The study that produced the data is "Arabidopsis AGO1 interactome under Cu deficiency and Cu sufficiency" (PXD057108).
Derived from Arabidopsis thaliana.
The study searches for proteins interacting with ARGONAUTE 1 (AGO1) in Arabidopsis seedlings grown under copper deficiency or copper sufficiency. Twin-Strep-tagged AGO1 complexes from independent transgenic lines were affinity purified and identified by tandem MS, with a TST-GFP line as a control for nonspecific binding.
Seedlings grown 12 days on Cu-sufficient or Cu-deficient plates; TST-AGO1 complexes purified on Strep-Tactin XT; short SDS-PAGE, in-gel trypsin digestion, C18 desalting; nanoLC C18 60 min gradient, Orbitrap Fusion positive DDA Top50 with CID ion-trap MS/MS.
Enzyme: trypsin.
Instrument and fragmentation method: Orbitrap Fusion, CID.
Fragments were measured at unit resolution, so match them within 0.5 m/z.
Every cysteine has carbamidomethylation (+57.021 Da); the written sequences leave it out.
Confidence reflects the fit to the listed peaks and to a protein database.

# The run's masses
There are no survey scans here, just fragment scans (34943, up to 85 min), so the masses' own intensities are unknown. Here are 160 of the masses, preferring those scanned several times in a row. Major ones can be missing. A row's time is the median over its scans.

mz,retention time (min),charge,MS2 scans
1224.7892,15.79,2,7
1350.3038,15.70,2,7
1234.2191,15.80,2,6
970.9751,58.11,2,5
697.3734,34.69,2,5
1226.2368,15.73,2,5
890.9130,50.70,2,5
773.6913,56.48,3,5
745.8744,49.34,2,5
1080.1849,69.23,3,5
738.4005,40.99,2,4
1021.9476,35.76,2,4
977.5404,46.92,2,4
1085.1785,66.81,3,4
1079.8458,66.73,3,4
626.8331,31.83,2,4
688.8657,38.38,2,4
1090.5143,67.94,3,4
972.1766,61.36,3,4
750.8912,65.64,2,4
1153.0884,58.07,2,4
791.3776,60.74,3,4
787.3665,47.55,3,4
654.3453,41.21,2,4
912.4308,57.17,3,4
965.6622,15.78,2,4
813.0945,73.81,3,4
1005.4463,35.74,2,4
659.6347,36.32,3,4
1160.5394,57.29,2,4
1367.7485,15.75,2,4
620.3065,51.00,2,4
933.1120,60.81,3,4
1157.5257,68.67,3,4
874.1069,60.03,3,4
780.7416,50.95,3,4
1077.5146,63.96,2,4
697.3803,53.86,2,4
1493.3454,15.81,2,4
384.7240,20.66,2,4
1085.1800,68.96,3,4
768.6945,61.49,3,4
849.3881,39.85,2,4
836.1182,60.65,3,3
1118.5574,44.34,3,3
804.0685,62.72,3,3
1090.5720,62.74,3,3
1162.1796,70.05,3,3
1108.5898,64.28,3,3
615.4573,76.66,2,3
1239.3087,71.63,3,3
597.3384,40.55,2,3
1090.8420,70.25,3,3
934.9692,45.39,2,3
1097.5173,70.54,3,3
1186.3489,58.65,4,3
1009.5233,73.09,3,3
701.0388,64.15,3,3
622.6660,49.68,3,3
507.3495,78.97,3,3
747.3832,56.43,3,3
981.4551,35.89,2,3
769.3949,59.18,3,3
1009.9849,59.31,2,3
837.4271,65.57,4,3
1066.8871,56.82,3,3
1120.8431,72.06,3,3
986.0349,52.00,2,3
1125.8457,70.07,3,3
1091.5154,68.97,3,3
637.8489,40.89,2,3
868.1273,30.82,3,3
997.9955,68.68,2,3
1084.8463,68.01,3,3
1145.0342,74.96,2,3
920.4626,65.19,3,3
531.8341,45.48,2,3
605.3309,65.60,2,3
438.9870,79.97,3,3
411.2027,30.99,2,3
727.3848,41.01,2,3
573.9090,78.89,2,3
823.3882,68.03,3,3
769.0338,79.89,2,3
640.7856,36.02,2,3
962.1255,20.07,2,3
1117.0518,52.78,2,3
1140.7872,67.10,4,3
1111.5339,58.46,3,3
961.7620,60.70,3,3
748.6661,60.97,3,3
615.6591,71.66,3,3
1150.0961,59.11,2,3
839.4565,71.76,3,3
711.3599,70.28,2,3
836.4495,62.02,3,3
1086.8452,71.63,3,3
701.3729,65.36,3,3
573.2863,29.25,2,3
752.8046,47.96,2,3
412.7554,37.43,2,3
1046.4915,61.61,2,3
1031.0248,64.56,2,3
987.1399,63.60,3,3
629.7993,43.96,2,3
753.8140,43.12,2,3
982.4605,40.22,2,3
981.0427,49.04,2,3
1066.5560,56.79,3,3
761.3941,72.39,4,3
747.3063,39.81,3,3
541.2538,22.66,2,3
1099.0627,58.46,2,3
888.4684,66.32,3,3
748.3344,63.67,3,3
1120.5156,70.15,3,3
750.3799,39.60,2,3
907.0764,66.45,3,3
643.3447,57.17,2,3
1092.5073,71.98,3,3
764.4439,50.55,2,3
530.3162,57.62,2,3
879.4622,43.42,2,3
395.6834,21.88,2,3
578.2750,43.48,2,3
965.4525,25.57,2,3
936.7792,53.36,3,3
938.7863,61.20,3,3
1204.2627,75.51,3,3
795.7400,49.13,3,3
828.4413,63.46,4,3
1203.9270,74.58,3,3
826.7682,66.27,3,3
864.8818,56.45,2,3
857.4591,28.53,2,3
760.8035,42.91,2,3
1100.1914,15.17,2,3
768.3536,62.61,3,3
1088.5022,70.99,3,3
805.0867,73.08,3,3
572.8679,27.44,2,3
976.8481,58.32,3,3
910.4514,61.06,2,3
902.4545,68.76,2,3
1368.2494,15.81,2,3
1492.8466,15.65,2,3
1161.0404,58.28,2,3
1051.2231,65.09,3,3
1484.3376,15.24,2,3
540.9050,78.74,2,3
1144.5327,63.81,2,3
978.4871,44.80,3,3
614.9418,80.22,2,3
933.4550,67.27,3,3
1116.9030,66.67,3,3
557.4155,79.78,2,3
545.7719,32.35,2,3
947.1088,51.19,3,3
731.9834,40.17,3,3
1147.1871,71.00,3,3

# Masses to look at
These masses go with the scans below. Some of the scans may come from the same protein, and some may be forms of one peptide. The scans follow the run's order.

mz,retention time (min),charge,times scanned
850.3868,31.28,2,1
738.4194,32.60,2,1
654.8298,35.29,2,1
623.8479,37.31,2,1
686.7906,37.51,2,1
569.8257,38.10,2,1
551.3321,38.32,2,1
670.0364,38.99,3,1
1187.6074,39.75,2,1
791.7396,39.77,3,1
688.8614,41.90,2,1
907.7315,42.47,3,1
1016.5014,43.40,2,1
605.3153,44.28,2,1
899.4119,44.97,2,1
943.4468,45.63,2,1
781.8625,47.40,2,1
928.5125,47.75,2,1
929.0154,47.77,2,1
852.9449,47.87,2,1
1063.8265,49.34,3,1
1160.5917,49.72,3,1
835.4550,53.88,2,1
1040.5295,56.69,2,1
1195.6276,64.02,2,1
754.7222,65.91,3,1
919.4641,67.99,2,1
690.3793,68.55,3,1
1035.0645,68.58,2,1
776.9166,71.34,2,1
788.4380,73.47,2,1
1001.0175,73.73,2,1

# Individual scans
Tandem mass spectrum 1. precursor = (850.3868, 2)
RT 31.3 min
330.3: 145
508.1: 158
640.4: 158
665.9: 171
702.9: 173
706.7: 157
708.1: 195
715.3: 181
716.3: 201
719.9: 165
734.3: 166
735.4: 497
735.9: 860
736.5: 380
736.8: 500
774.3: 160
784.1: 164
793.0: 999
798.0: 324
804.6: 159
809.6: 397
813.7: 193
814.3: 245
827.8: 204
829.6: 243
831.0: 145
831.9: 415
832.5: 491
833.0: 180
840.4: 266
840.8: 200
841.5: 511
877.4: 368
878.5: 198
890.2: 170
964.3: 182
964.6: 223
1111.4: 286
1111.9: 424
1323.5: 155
Candidate sequences:
1. DDGTTVFTGGCDKQAK (fairly confident, 90%)
Peak assignments:
y9+	964.6
y10+	1111.9
y14++	735.4
y15++	793.0
y15-H2O++	784.1
p-H2O++	841.5

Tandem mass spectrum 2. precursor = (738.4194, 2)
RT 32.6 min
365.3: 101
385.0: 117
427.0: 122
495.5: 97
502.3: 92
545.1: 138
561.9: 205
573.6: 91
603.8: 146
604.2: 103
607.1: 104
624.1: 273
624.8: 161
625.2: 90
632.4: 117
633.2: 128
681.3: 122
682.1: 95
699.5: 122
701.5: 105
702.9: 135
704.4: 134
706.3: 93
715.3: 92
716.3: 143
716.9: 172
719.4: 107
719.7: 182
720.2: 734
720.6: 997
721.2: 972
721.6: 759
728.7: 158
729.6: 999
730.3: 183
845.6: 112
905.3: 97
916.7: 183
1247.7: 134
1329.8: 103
Candidate sequences:
1. TKSNEAVLMGIGKK (confident, 99%)
Peak assignments:
y5+	502.3
y6+	633.2
y8+	845.6
y9+	916.7
y12++	624.1
b7+	730.3
b13+	1329.8
p-H2O++	729.6

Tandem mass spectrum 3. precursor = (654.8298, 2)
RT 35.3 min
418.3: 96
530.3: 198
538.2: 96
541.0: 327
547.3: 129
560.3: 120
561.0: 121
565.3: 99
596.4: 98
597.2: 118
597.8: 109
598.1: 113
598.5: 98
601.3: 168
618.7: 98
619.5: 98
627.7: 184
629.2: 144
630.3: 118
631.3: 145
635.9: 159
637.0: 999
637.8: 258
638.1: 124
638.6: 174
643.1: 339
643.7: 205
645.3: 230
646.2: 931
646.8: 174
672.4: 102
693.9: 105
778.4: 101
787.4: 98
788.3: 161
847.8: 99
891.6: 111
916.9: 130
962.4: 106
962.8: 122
Candidate sequences:
1. NTMDSVKDTLGK (fairly confident, 90%)
Peak assignments:
y4+	418.3
y9+	962.4
y10++	547.3
y11++	597.8
b8+	891.6
b6-NH3+	631.3
p-H2O++	646.2

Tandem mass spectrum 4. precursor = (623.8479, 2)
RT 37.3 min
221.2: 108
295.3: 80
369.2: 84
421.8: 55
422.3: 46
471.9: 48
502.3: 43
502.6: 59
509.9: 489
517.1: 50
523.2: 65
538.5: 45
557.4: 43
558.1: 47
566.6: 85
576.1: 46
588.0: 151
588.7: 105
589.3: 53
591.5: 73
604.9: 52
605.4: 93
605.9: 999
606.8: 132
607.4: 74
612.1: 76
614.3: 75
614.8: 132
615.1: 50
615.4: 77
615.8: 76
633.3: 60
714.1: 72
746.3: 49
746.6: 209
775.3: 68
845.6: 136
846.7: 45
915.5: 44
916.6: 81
Relative to scan 2, this peptide measures about 229.14 Da lighter. Shared peaks include that scan's y5+, y6+, y8+ and y9+.
Candidate sequences:
1. SNEAVLMGIGKK (confident, 99%)
Peak assignments:
y5+	502.3
y6+	633.3
y7+	746.6
y8+	845.6
y9+	916.6
b6+	614.3
b9+	915.5
p-H2O++	614.8
y8+ 13C	846.7

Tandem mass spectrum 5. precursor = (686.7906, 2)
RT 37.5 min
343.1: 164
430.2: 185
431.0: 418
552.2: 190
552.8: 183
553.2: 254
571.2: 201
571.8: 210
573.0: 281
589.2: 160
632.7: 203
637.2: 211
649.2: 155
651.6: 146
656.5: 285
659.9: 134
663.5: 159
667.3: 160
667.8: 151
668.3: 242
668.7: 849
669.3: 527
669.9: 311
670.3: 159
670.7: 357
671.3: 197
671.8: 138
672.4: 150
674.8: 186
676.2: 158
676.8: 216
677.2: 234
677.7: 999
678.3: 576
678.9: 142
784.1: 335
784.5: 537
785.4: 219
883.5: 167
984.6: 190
Relative to scan 1, this peptide measures about 327.19 Da lighter. Moved by the same mass, divided by the ion's charge: scan 1's y9+ to 637.2 (y6+ here), y10+ to 784.5 (y7+ here), y14++ to 571.8 (y11++ here).
Candidate sequences:
1. DDGTTVFTGGCDK (fairly confident, 90%)
Peak assignments:
y6+	637.2
y7+	784.5
y8+	883.5
y9+	984.6
y11++	571.8
b6+	589.2
b6-H2O+	571.2
p-H2O++	677.7
y7+ 13C	785.4

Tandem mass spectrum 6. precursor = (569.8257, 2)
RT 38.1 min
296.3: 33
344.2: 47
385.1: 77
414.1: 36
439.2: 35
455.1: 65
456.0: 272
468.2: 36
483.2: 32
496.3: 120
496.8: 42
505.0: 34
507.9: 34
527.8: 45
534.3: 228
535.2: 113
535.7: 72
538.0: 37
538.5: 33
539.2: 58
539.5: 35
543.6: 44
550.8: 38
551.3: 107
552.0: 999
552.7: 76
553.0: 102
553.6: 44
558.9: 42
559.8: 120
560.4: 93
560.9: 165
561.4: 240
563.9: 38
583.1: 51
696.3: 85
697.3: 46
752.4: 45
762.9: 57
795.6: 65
Candidate sequences:
1. FPVVLSHPSR (confident, 99%)
Peak assignments:
y4+	496.3
y6+	696.3
b3+	344.2
p-H2O++	560.9
y6+ 13C	697.3

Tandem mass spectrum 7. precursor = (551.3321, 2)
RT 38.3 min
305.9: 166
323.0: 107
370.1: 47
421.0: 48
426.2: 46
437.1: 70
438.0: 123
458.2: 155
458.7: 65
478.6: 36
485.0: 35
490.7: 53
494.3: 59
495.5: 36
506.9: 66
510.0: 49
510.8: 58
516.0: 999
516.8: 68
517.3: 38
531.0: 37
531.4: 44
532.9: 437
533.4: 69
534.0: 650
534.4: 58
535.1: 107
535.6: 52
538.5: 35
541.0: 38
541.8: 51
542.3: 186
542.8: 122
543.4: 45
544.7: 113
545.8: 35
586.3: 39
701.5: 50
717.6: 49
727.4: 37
Candidate sequences:
1. ADLTDKLVVK (tentative, 40%)
2. PFRRVALDK (doubtful, 30%)
3. another sequence or form (doubtful, 30%)
The evidence is split between these peptides.
Peak assignments, taking the likeliest candidate:
y4+	458.2
y6+	701.5
y9++ or b5+	516.0
p-H2O++	542.3

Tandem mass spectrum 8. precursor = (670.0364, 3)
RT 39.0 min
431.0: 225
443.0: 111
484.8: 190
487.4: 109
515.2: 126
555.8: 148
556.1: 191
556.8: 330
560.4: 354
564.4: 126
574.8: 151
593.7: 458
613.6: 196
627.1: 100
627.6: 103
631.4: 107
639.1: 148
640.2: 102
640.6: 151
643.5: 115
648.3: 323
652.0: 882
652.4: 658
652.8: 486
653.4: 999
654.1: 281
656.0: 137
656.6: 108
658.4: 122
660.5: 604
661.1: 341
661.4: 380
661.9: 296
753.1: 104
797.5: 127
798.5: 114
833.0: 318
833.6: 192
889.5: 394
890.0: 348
Candidate sequences:
1. MVIAAAGAVKHEEVVEQVK (fairly confident, 90%)
Peak assignments:
y13+++	484.8
y15++	797.5
y16++	833.0
y17++	889.5
y17+++	593.7

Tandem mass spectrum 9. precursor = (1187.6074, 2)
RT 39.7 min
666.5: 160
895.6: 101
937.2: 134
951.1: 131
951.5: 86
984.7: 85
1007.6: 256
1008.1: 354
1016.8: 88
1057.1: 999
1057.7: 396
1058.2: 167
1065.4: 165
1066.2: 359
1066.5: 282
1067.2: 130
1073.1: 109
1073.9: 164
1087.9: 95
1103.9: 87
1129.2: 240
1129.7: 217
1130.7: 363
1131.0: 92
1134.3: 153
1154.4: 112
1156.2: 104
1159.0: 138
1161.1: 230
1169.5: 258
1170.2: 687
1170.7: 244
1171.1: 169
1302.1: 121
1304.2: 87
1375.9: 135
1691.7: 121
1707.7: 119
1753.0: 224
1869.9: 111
Candidate sequences:
1. QLHQDHNQQQFSSEPILVPK with an M+1 precursor (tentative, 60%)
2. another sequence or form (tentative, 40%)
Peak assignments:
y6+	666.5
y18++	1066.5
b9+	1129.7
b14+	1707.7
y18-H2O++	1057.7

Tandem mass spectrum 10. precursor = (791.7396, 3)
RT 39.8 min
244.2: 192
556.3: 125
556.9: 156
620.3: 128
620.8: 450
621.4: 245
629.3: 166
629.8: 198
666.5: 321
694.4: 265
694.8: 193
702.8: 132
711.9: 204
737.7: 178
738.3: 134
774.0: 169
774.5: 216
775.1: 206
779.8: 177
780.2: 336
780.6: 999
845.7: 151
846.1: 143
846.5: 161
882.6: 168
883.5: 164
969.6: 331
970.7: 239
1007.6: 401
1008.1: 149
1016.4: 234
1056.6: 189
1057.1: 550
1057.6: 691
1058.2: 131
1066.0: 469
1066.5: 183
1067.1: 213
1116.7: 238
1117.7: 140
Candidate sequences:
1. QLHQDHNQQQFSSEPILVPK (fairly confident, 90%)
Peak assignments:
y2+	244.2
y6+	666.5
y8+	882.6
y9+	969.6
y10+	1116.7
y18++	1066.5
b10++	629.8
b11++	702.8
b17++	1016.4
b18++	1066.0
b10-H2O++	620.3
b18-H2O++	1056.6
y9+ 13C	970.7
y10+ 13C	1117.7

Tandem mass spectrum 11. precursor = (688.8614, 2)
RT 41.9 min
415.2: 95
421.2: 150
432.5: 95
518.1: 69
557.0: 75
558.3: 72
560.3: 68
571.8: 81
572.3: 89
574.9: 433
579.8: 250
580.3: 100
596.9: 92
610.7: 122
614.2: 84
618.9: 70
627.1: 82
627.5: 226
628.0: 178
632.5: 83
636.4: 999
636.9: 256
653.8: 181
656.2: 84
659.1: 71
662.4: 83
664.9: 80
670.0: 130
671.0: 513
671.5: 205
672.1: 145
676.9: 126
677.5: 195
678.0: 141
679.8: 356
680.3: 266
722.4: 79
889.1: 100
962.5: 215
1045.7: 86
Candidate sequences:
1. SMLGSQKTEPVLS (fairly confident, 90%)
Peak assignments:
y4+	415.2
y10+	1045.7
b9+	962.5
y11++ or b11++	579.8
b12++ or y12-H2O++	636.4
p-H2O++	679.8

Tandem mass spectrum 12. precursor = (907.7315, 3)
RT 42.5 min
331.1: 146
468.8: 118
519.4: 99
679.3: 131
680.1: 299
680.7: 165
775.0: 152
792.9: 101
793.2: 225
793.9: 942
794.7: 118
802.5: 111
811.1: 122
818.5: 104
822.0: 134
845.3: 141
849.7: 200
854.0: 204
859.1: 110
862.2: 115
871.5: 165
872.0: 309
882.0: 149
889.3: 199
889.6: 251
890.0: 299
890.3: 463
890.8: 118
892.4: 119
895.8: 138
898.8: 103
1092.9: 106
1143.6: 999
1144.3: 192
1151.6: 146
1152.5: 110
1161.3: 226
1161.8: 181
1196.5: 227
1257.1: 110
Candidate sequences:
1. IHGHDDSSSSSSDSDDDKN[Deamidated]SASLKTK (tentative, 45%)
2. another sequence or form (tentative, 55%)
Peak assignments:
b9++	468.8

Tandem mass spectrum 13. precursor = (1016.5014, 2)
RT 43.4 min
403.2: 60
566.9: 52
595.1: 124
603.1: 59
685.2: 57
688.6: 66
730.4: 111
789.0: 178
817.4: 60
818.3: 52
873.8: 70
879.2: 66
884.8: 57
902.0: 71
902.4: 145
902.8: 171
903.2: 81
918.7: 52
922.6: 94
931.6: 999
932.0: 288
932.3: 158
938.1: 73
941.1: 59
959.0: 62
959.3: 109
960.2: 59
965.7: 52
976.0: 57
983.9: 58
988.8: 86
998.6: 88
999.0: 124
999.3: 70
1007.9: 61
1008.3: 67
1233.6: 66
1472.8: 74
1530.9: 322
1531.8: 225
Candidate sequences:
1. AVPYAPTVEADTGTGTQ[Deamidated]PAGK (leaning, 65%)
2. another sequence or form (doubtful, 35%)
Peak assignments:
y9+	817.4
y13+	1233.6
y16+	1530.9
y19++	931.6
y19-H2O++	922.6
a4+	403.2

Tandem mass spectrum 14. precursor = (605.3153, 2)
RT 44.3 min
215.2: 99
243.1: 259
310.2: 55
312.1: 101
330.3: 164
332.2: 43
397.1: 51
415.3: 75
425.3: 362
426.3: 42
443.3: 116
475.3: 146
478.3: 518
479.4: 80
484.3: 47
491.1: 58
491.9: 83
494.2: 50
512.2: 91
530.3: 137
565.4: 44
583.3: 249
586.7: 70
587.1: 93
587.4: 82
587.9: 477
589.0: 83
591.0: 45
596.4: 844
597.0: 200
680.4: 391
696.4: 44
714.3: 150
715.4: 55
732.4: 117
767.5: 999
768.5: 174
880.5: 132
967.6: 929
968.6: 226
Candidate sequences:
1. LESISAMPAYK (confident, 99%)
Peak assignments:
y2+	310.2
y4+	478.3
y6+	680.4
y7+	767.5
y8+	880.5
y9+	967.6
y9++	484.3
b2+	243.1
b3+	330.3
b4+	443.3
b5+	530.3
b7+	732.4
y9-H2O++	475.3
b3-H2O+	312.1
b4-H2O+	425.3
b5-H2O+	512.2
b6-H2O+	583.3
b7-H2O+	714.3
a2+	215.2
a4+	415.3
p-H2O++	596.4
y4+ 13C	479.4
y7+ 13C	768.5
y9+ 13C	968.6

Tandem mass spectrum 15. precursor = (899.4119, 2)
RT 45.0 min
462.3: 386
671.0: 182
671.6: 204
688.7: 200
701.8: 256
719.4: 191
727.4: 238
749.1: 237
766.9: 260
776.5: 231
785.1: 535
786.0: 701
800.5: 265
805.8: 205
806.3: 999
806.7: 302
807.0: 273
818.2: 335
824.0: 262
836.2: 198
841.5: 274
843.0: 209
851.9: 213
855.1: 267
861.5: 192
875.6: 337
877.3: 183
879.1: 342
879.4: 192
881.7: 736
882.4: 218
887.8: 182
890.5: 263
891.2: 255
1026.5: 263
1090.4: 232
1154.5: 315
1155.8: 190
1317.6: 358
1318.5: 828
Candidate sequences: unassigned

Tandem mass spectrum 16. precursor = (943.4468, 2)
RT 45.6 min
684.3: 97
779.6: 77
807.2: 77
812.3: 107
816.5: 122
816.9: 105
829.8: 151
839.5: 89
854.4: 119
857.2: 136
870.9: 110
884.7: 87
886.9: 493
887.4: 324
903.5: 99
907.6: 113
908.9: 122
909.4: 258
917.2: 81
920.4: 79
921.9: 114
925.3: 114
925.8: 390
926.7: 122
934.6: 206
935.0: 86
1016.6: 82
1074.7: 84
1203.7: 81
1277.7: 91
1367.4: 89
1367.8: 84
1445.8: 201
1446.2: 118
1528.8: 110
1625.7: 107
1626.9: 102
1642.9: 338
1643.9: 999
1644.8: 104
Candidate sequences:
1. IPTAHYEFGANYYDPK (fairly confident, 90%)
Peak assignments:
y9+	1074.7
y10+	1203.7
y11++	684.3
y15++	886.9
b7+	812.3
b9+	1016.6
b14+	1642.9
b14-NH3+	1625.7
p-H2O++	934.6
b14-NH3+ 13C	1626.9

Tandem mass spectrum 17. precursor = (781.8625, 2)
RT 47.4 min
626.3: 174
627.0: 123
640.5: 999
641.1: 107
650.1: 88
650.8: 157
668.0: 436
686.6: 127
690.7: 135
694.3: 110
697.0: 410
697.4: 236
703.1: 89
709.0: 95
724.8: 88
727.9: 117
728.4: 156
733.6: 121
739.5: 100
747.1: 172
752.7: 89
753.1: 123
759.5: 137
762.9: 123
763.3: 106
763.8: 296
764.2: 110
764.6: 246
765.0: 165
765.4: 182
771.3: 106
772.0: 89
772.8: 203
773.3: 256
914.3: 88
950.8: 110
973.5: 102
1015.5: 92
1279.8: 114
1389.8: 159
Candidate sequences:
1. DAEADGSSGSPMALVR (tentative, 60%)
2. another sequence or form (tentative, 40%)
Peak assignments:
y6+	686.6
b8+	733.6
p-H2O++	773.3

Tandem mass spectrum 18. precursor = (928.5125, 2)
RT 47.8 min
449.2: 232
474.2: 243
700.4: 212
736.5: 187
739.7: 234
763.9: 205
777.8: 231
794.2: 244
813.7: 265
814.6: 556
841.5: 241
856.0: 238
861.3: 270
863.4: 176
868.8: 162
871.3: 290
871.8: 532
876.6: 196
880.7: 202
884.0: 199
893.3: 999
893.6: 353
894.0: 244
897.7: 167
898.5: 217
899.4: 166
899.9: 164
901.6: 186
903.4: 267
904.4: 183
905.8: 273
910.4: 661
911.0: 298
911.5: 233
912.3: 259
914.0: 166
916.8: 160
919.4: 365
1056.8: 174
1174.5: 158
Candidate sequences: unidentified

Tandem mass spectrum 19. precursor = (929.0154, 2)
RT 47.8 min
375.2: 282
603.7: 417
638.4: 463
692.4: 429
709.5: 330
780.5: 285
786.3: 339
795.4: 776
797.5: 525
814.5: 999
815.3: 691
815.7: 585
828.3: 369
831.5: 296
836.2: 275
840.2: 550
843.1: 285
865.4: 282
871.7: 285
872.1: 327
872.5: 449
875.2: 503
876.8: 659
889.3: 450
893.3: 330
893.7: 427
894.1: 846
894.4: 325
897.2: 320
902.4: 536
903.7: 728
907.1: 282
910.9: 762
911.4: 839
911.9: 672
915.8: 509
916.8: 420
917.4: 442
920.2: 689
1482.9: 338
Candidate sequences:
1. DLEEEVLSRVQLASLR (doubtful, 20%)
2. KLTENGQAVDLNVVLDK with an M+1 precursor (doubtful, 15%)
3. another sequence or form (leaning, 65%)
The evidence is split between these peptides.
Peak assignments, taking the likeliest candidate:
y3+	375.2
y7+	786.3
y15++	871.7
b7+	828.3
b13+	1482.9
p-H2O++	920.2

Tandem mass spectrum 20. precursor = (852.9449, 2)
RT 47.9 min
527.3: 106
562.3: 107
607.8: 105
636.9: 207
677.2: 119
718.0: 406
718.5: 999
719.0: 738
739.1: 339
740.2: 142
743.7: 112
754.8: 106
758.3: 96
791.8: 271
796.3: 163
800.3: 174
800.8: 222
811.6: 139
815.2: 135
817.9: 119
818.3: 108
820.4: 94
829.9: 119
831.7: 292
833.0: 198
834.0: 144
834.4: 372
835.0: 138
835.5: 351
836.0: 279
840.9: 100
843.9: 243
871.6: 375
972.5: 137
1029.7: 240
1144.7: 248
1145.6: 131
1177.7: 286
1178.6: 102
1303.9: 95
Candidate sequences:
1. FAVDKDGTPVLCLNR (confident, 99%)
Peak assignments:
y4+	562.3
y7+	871.6
y8+	972.5
y9+	1029.7
y10+	1144.7
y11++	636.9
b8+	834.4
p-H2O++	843.9
y10+ 13C	1145.6

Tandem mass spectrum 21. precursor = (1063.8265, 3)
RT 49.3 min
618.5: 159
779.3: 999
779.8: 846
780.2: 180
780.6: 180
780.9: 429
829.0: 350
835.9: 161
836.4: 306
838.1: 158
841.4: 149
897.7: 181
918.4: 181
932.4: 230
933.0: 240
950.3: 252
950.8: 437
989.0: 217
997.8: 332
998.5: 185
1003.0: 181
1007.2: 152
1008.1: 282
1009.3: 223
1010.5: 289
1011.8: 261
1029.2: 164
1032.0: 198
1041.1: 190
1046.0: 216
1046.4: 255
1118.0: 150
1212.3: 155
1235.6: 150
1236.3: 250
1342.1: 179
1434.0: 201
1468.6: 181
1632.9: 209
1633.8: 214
Candidate sequences:
1. QQPPAGSTPSQQFYNPPQPQPSMYDGAGGR with an M+1 precursor (tentative, 50%)
2. another sequence or form (tentative, 50%)
Peak assignments:
y10+	1010.5
y12+	1235.6
y12++	618.5
y15++	779.3
y16++	836.4
y17++	918.4
y19-H2O++	1046.4

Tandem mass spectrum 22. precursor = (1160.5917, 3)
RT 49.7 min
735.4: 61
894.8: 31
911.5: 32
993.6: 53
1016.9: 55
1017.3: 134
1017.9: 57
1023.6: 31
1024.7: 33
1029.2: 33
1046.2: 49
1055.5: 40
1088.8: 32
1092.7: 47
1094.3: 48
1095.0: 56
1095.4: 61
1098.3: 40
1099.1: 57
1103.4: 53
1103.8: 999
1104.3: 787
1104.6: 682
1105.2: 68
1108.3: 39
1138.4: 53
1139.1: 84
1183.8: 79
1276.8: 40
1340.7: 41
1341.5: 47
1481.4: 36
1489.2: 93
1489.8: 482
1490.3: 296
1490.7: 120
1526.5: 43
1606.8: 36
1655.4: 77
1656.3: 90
Candidate sequences:
1. AVPYAPTVEADTGTGTQPAGKLESISAMPAYKEK with an M+1 precursor (doubtful, 30%)
2. AVPYAPTVEADTGTGTQ[Deamidated]PAGKLESISAMPAYKEK (doubtful, 20%)
3. another sequence or form (tentative, 50%)
The extra dalton could be deamidation or an isotope peak.
Peak assignments, taking the likeliest candidate:
y6+	735.4
y9+	1024.7
y21++	1104.3
y26++	1340.7
y29++	1489.2
y30+++	1017.3

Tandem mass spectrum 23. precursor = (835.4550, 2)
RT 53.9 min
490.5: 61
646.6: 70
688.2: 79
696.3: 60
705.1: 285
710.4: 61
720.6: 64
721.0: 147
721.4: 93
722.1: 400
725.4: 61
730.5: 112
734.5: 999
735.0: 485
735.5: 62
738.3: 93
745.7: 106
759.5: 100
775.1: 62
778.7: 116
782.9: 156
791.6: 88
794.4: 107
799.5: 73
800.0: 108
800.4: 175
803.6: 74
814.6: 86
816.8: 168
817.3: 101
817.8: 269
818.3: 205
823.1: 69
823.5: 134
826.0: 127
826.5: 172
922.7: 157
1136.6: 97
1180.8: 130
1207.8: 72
Candidate sequences:
1. SDPYATIYIRPVFK (confident, 99%)
Peak assignments:
y4+	490.5
y5+	646.6
y6+	759.5
y7+	922.7
y9+	1136.6
y10+	1207.8
y12++	734.5
b10+	1180.8
b7-H2O+	730.5
p-H2O++	826.5

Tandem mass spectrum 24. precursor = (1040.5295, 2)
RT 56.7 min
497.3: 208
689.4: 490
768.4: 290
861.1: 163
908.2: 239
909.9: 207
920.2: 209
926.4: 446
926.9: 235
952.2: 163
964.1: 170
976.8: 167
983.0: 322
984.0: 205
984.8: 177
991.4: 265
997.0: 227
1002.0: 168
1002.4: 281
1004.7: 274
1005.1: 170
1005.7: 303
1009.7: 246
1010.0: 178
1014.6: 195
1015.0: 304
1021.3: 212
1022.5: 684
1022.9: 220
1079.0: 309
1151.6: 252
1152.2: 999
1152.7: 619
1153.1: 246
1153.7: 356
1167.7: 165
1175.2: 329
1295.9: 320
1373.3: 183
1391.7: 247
Candidate sequences:
1. NGSTQALIQYSDIPTAAMAK (fairly confident, 90%)
Peak assignments:
y7+	689.4
y10+	1004.7
y11+	1167.7
y12+	1295.9
y16++	861.1
b13+	1391.7
b8-NH3+	768.4

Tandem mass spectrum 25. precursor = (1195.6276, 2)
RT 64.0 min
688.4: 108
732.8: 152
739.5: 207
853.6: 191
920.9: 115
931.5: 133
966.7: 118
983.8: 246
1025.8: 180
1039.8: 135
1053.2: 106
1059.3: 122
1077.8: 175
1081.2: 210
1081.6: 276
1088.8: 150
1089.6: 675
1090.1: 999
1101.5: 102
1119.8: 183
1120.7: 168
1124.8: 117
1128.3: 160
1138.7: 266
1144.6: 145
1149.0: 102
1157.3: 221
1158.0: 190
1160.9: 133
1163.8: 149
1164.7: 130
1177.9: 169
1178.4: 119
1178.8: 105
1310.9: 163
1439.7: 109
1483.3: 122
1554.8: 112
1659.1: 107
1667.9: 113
Candidate sequences:
1. LVPDKGQNVFNTTIMSEIIDR (fairly confident, 90%)
Peak assignments:
y9+	1077.8
y10+	1178.4
y12+	1439.7
y17++	983.8
y19++	1089.6
b10-NH3+	1081.6

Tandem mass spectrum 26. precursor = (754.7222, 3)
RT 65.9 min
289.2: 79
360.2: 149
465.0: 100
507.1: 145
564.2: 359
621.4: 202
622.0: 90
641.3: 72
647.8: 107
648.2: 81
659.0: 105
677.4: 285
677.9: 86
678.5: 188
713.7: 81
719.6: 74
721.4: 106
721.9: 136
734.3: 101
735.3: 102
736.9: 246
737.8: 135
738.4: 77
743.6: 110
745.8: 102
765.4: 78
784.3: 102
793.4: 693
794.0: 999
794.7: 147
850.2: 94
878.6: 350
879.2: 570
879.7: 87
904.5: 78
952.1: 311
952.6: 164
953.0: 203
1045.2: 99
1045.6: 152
Candidate sequences:
1. [Acetyl]-MDAFGIGSSLNQAPVTQDLKK (confident, 99%)
Peak assignments:
y8++	465.0
y11++	621.4
y12++	677.9
y13++	721.9
y14++	765.4
y15++	793.4
y16++	850.2
y17++	878.6
y18++	952.1
y20++	1045.2
b2+	289.2
b3+	360.2
b4+	507.1
b6+	677.4
b7+	734.3
b5+ or y10++	564.2
y19+++ or b13-H2O++	659.0

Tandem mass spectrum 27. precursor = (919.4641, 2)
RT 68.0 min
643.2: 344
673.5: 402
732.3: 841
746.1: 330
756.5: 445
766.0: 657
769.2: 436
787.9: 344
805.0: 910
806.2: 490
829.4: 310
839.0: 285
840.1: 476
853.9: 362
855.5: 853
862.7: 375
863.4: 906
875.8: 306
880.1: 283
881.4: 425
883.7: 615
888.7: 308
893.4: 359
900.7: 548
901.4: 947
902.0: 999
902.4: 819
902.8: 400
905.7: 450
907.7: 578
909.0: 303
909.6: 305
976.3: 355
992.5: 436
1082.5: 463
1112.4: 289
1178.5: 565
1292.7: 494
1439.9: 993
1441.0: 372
Candidate sequences:
1. GQNVFNTTIMSEIIDR (fairly confident, 90%)
Peak assignments:
y6+	732.3
y7+	863.4
y8+	976.3
y10+	1178.5
y11+	1292.7
y12+	1439.9
y12+ 13C	1441.0

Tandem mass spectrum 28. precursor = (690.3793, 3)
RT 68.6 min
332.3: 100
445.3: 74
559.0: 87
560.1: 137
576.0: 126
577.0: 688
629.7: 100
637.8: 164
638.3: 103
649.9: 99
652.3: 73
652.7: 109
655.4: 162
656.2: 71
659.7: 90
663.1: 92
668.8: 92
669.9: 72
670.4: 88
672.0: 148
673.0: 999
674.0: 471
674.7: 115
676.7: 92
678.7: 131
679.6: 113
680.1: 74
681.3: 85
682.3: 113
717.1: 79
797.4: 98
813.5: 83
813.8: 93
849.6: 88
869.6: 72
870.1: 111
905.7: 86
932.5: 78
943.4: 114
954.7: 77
Candidate sequences:
1. ALGDQLVVGVVSDEEIIANK (fairly confident, 90%)
Peak assignments:
y3+	332.3
y4+	445.3
y12++	637.8
y18++	943.4
b17++	869.6
y6-NH3+	670.4

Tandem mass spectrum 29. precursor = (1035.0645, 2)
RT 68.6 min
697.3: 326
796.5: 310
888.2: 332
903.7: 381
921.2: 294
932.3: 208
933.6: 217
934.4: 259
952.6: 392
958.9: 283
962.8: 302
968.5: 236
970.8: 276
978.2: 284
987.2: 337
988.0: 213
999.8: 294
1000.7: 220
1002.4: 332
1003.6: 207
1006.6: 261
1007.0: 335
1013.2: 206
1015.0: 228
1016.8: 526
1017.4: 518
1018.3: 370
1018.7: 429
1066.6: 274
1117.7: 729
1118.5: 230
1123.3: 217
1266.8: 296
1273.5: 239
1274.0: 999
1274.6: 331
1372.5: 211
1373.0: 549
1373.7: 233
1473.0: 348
Candidate sequences:
1. ALGDQLVVGVVSDEEIIANK (fairly confident, 90%)
Peak assignments:
y9+	1018.7
y10+	1117.7
y12+	1274.0
y13+	1373.0
y19++	999.8
b7+	697.3
b8+	796.5
b10+	952.6
y10+ 13C	1118.5

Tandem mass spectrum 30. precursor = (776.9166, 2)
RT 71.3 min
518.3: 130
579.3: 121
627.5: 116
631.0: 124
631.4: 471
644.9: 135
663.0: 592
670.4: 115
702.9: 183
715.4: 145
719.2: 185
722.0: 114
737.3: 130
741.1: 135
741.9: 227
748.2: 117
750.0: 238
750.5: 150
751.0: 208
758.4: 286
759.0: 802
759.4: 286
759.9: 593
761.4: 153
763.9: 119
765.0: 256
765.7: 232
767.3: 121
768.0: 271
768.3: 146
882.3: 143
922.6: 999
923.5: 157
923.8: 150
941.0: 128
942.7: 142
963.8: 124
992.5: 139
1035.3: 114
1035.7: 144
Candidate sequences:
1. YLQLIFPGSDLMR (tentative, 60%)
2. another sequence or form (tentative, 40%)
Peak assignments:
y8+	922.6
y9+	1035.7
b4+	518.3
b5+	631.4
b6-NH3+	761.4
p-H2O++	768.0
y8+ 13C	923.5

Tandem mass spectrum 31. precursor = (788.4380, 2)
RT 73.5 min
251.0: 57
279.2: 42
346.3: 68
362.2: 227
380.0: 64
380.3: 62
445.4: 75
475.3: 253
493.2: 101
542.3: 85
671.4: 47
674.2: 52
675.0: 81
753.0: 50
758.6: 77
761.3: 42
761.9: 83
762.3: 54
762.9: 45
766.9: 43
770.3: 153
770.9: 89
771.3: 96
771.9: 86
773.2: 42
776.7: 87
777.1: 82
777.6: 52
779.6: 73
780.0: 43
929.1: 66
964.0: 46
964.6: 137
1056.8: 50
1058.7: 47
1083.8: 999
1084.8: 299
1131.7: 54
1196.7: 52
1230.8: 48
Candidate sequences:
1. DYTLPDLSLLVAQK (confident, 99%)
Peak assignments:
y3+	346.3
y4+	445.4
y6+	671.4
y7+	758.6
y7++	380.0
y10+	1083.8
y10++	542.3
y11+	1196.7
b2+	279.2
b3+	380.3
b4+	493.2
b10+	1131.7
b11+	1230.8
b3-H2O+	362.2
b4-H2O+	475.3
p-H2O++	779.6
y10+ 13C	1084.8

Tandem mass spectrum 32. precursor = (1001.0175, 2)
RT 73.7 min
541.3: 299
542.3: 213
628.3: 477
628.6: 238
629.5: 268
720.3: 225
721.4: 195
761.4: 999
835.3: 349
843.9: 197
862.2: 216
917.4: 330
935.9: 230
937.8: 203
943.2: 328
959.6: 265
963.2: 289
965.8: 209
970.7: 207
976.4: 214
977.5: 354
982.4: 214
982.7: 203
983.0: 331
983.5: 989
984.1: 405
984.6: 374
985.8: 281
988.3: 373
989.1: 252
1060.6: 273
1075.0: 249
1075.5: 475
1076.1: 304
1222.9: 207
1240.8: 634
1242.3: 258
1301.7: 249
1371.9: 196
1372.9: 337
Candidate sequences:
1. ASLLDSILQGELPCDLEK (tentative, 60%)
2. another sequence or form (tentative, 40%)
Peak assignments:
y6+	761.4
y9+	1060.6
y11+	1301.7
y17++	965.8
b12+	1240.8
a10+	970.7

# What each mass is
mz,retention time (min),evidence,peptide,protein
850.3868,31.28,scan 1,DDGTTVFTGGCDKQAK,Uncharacterized protein (A0A178W936)
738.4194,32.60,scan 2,TKSNEAVLMGIGKK,EIF(ISO)4E
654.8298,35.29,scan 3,NTMDSVKDTLGK,FIP1
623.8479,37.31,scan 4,SNEAVLMGIGKK,EIF(ISO)4E
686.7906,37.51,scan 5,DDGTTVFTGGCDK,Uncharacterized protein (A0A178W936)
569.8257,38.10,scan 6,FPVVLSHPSR,UPL3
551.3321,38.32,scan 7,ADLTDKLVVK (only a guess),"TOM40-1, if the peptide is right"
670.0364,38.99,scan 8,MVIAAAGAVKHEEVVEQVK,MPPbeta
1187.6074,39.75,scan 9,QLHQDHNQQQFSSEPILVPK with an M+1 precursor (uncertain),"PAT1, if the peptide is right"
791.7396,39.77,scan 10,QLHQDHNQQQFSSEPILVPK,PAT1
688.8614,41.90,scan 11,SMLGSQKTEPVLS,PAT1
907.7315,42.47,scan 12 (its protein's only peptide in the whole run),IHGHDDSSSSSSDSDDDKN[Deamidated]SASLKTK (only a guess),"RTNLB3, if the peptide is right (rests on one peptide)"
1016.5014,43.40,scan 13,AVPYAPTVEADTGTGTQ[Deamidated]PAGK (uncertain),"NUP98A, if the peptide is right"
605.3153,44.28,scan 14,LESISAMPAYK,NUP98A
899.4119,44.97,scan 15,no label,-
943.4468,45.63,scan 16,IPTAHYEFGANYYDPK,TOM40-1
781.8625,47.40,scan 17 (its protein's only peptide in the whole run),DAEADGSSGSPMALVR (uncertain),"MTA, if the peptide is right (rests on one peptide)"
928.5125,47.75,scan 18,no label,-
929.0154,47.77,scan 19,DLEEEVLSRVQLASLR (only a guess),-
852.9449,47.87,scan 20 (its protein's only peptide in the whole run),FAVDKDGTPVLCLNR,GLUTRBP (rests on one peptide)
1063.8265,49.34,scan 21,QQPPAGSTPSQQFYNPPQPQPSMYDGAGGR with an M+1 precursor (uncertain),"Proline-rich receptor-like kinase, putative (DUF1421) (F4J3J5), if the peptide is right"
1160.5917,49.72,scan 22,AVPYAPTVEADTGTGTQPAGKLESISAMPAYKEK with an M+1 precursor (only a guess),"NUP98A, if the peptide is right"
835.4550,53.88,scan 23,SDPYATIYIRPVFK,CLB
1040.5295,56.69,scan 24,NGSTQALIQYSDIPTAAMAK,PTB
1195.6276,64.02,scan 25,LVPDKGQNVFNTTIMSEIIDR,"Proline-rich receptor-like kinase, putative (DUF1421) (F4J3J5)"
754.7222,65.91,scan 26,[Acetyl]-MDAFGIGSSLNQAPVTQDLKK,PAT1
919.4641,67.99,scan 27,GQNVFNTTIMSEIIDR,"Proline-rich receptor-like kinase, putative (DUF1421) (F4J3J5)"
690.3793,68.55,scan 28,ALGDQLVVGVVSDEEIIANK,PECT1
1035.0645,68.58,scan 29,ALGDQLVVGVVSDEEIIANK,PECT1
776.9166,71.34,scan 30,YLQLIFPGSDLMR (uncertain),"PAT1, if the peptide is right"
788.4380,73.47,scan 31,DYTLPDLSLLVAQK,PTB
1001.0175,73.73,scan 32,ASLLDSILQGELPCDLEK (uncertain),"UPL3, if the peptide is right"

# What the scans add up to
- Scans 1 and 5: 2 peptides of Uncharacterized protein (AXX17_At1g16610, A0A178W936). These scans cover residues 83-98 of its 619 residues.
- Scans 2 and 4: 2 peptides of Eukaryotic translation initiation factor isoform 4E (EIF(ISO)4E, O04663). These scans cover residues 159-172 of its 198 residues.
- Scans 10, 11 and 26: 3 peptides of Protein PAT1 homolog (PAT1, Q0WPK4). These scans cover residues 1-21, 176-195 and 781-793 of its 793 residues. Scans 9 and 30 may belong here too.
- Scans 24 and 31: 2 peptides of Polypyrimidine tract-binding protein homolog 1 (PTB, Q9MAC5). These scans cover residues 280-299 and 336-349 of its 399 residues.
- Scans 25 and 27: 2 peptides of Proline-rich receptor-like kinase, putative (DUF1421) (At3g01560, F4J3J5). These scans cover residues 116-136 of its 511 residues. Scan 21 may belong here too.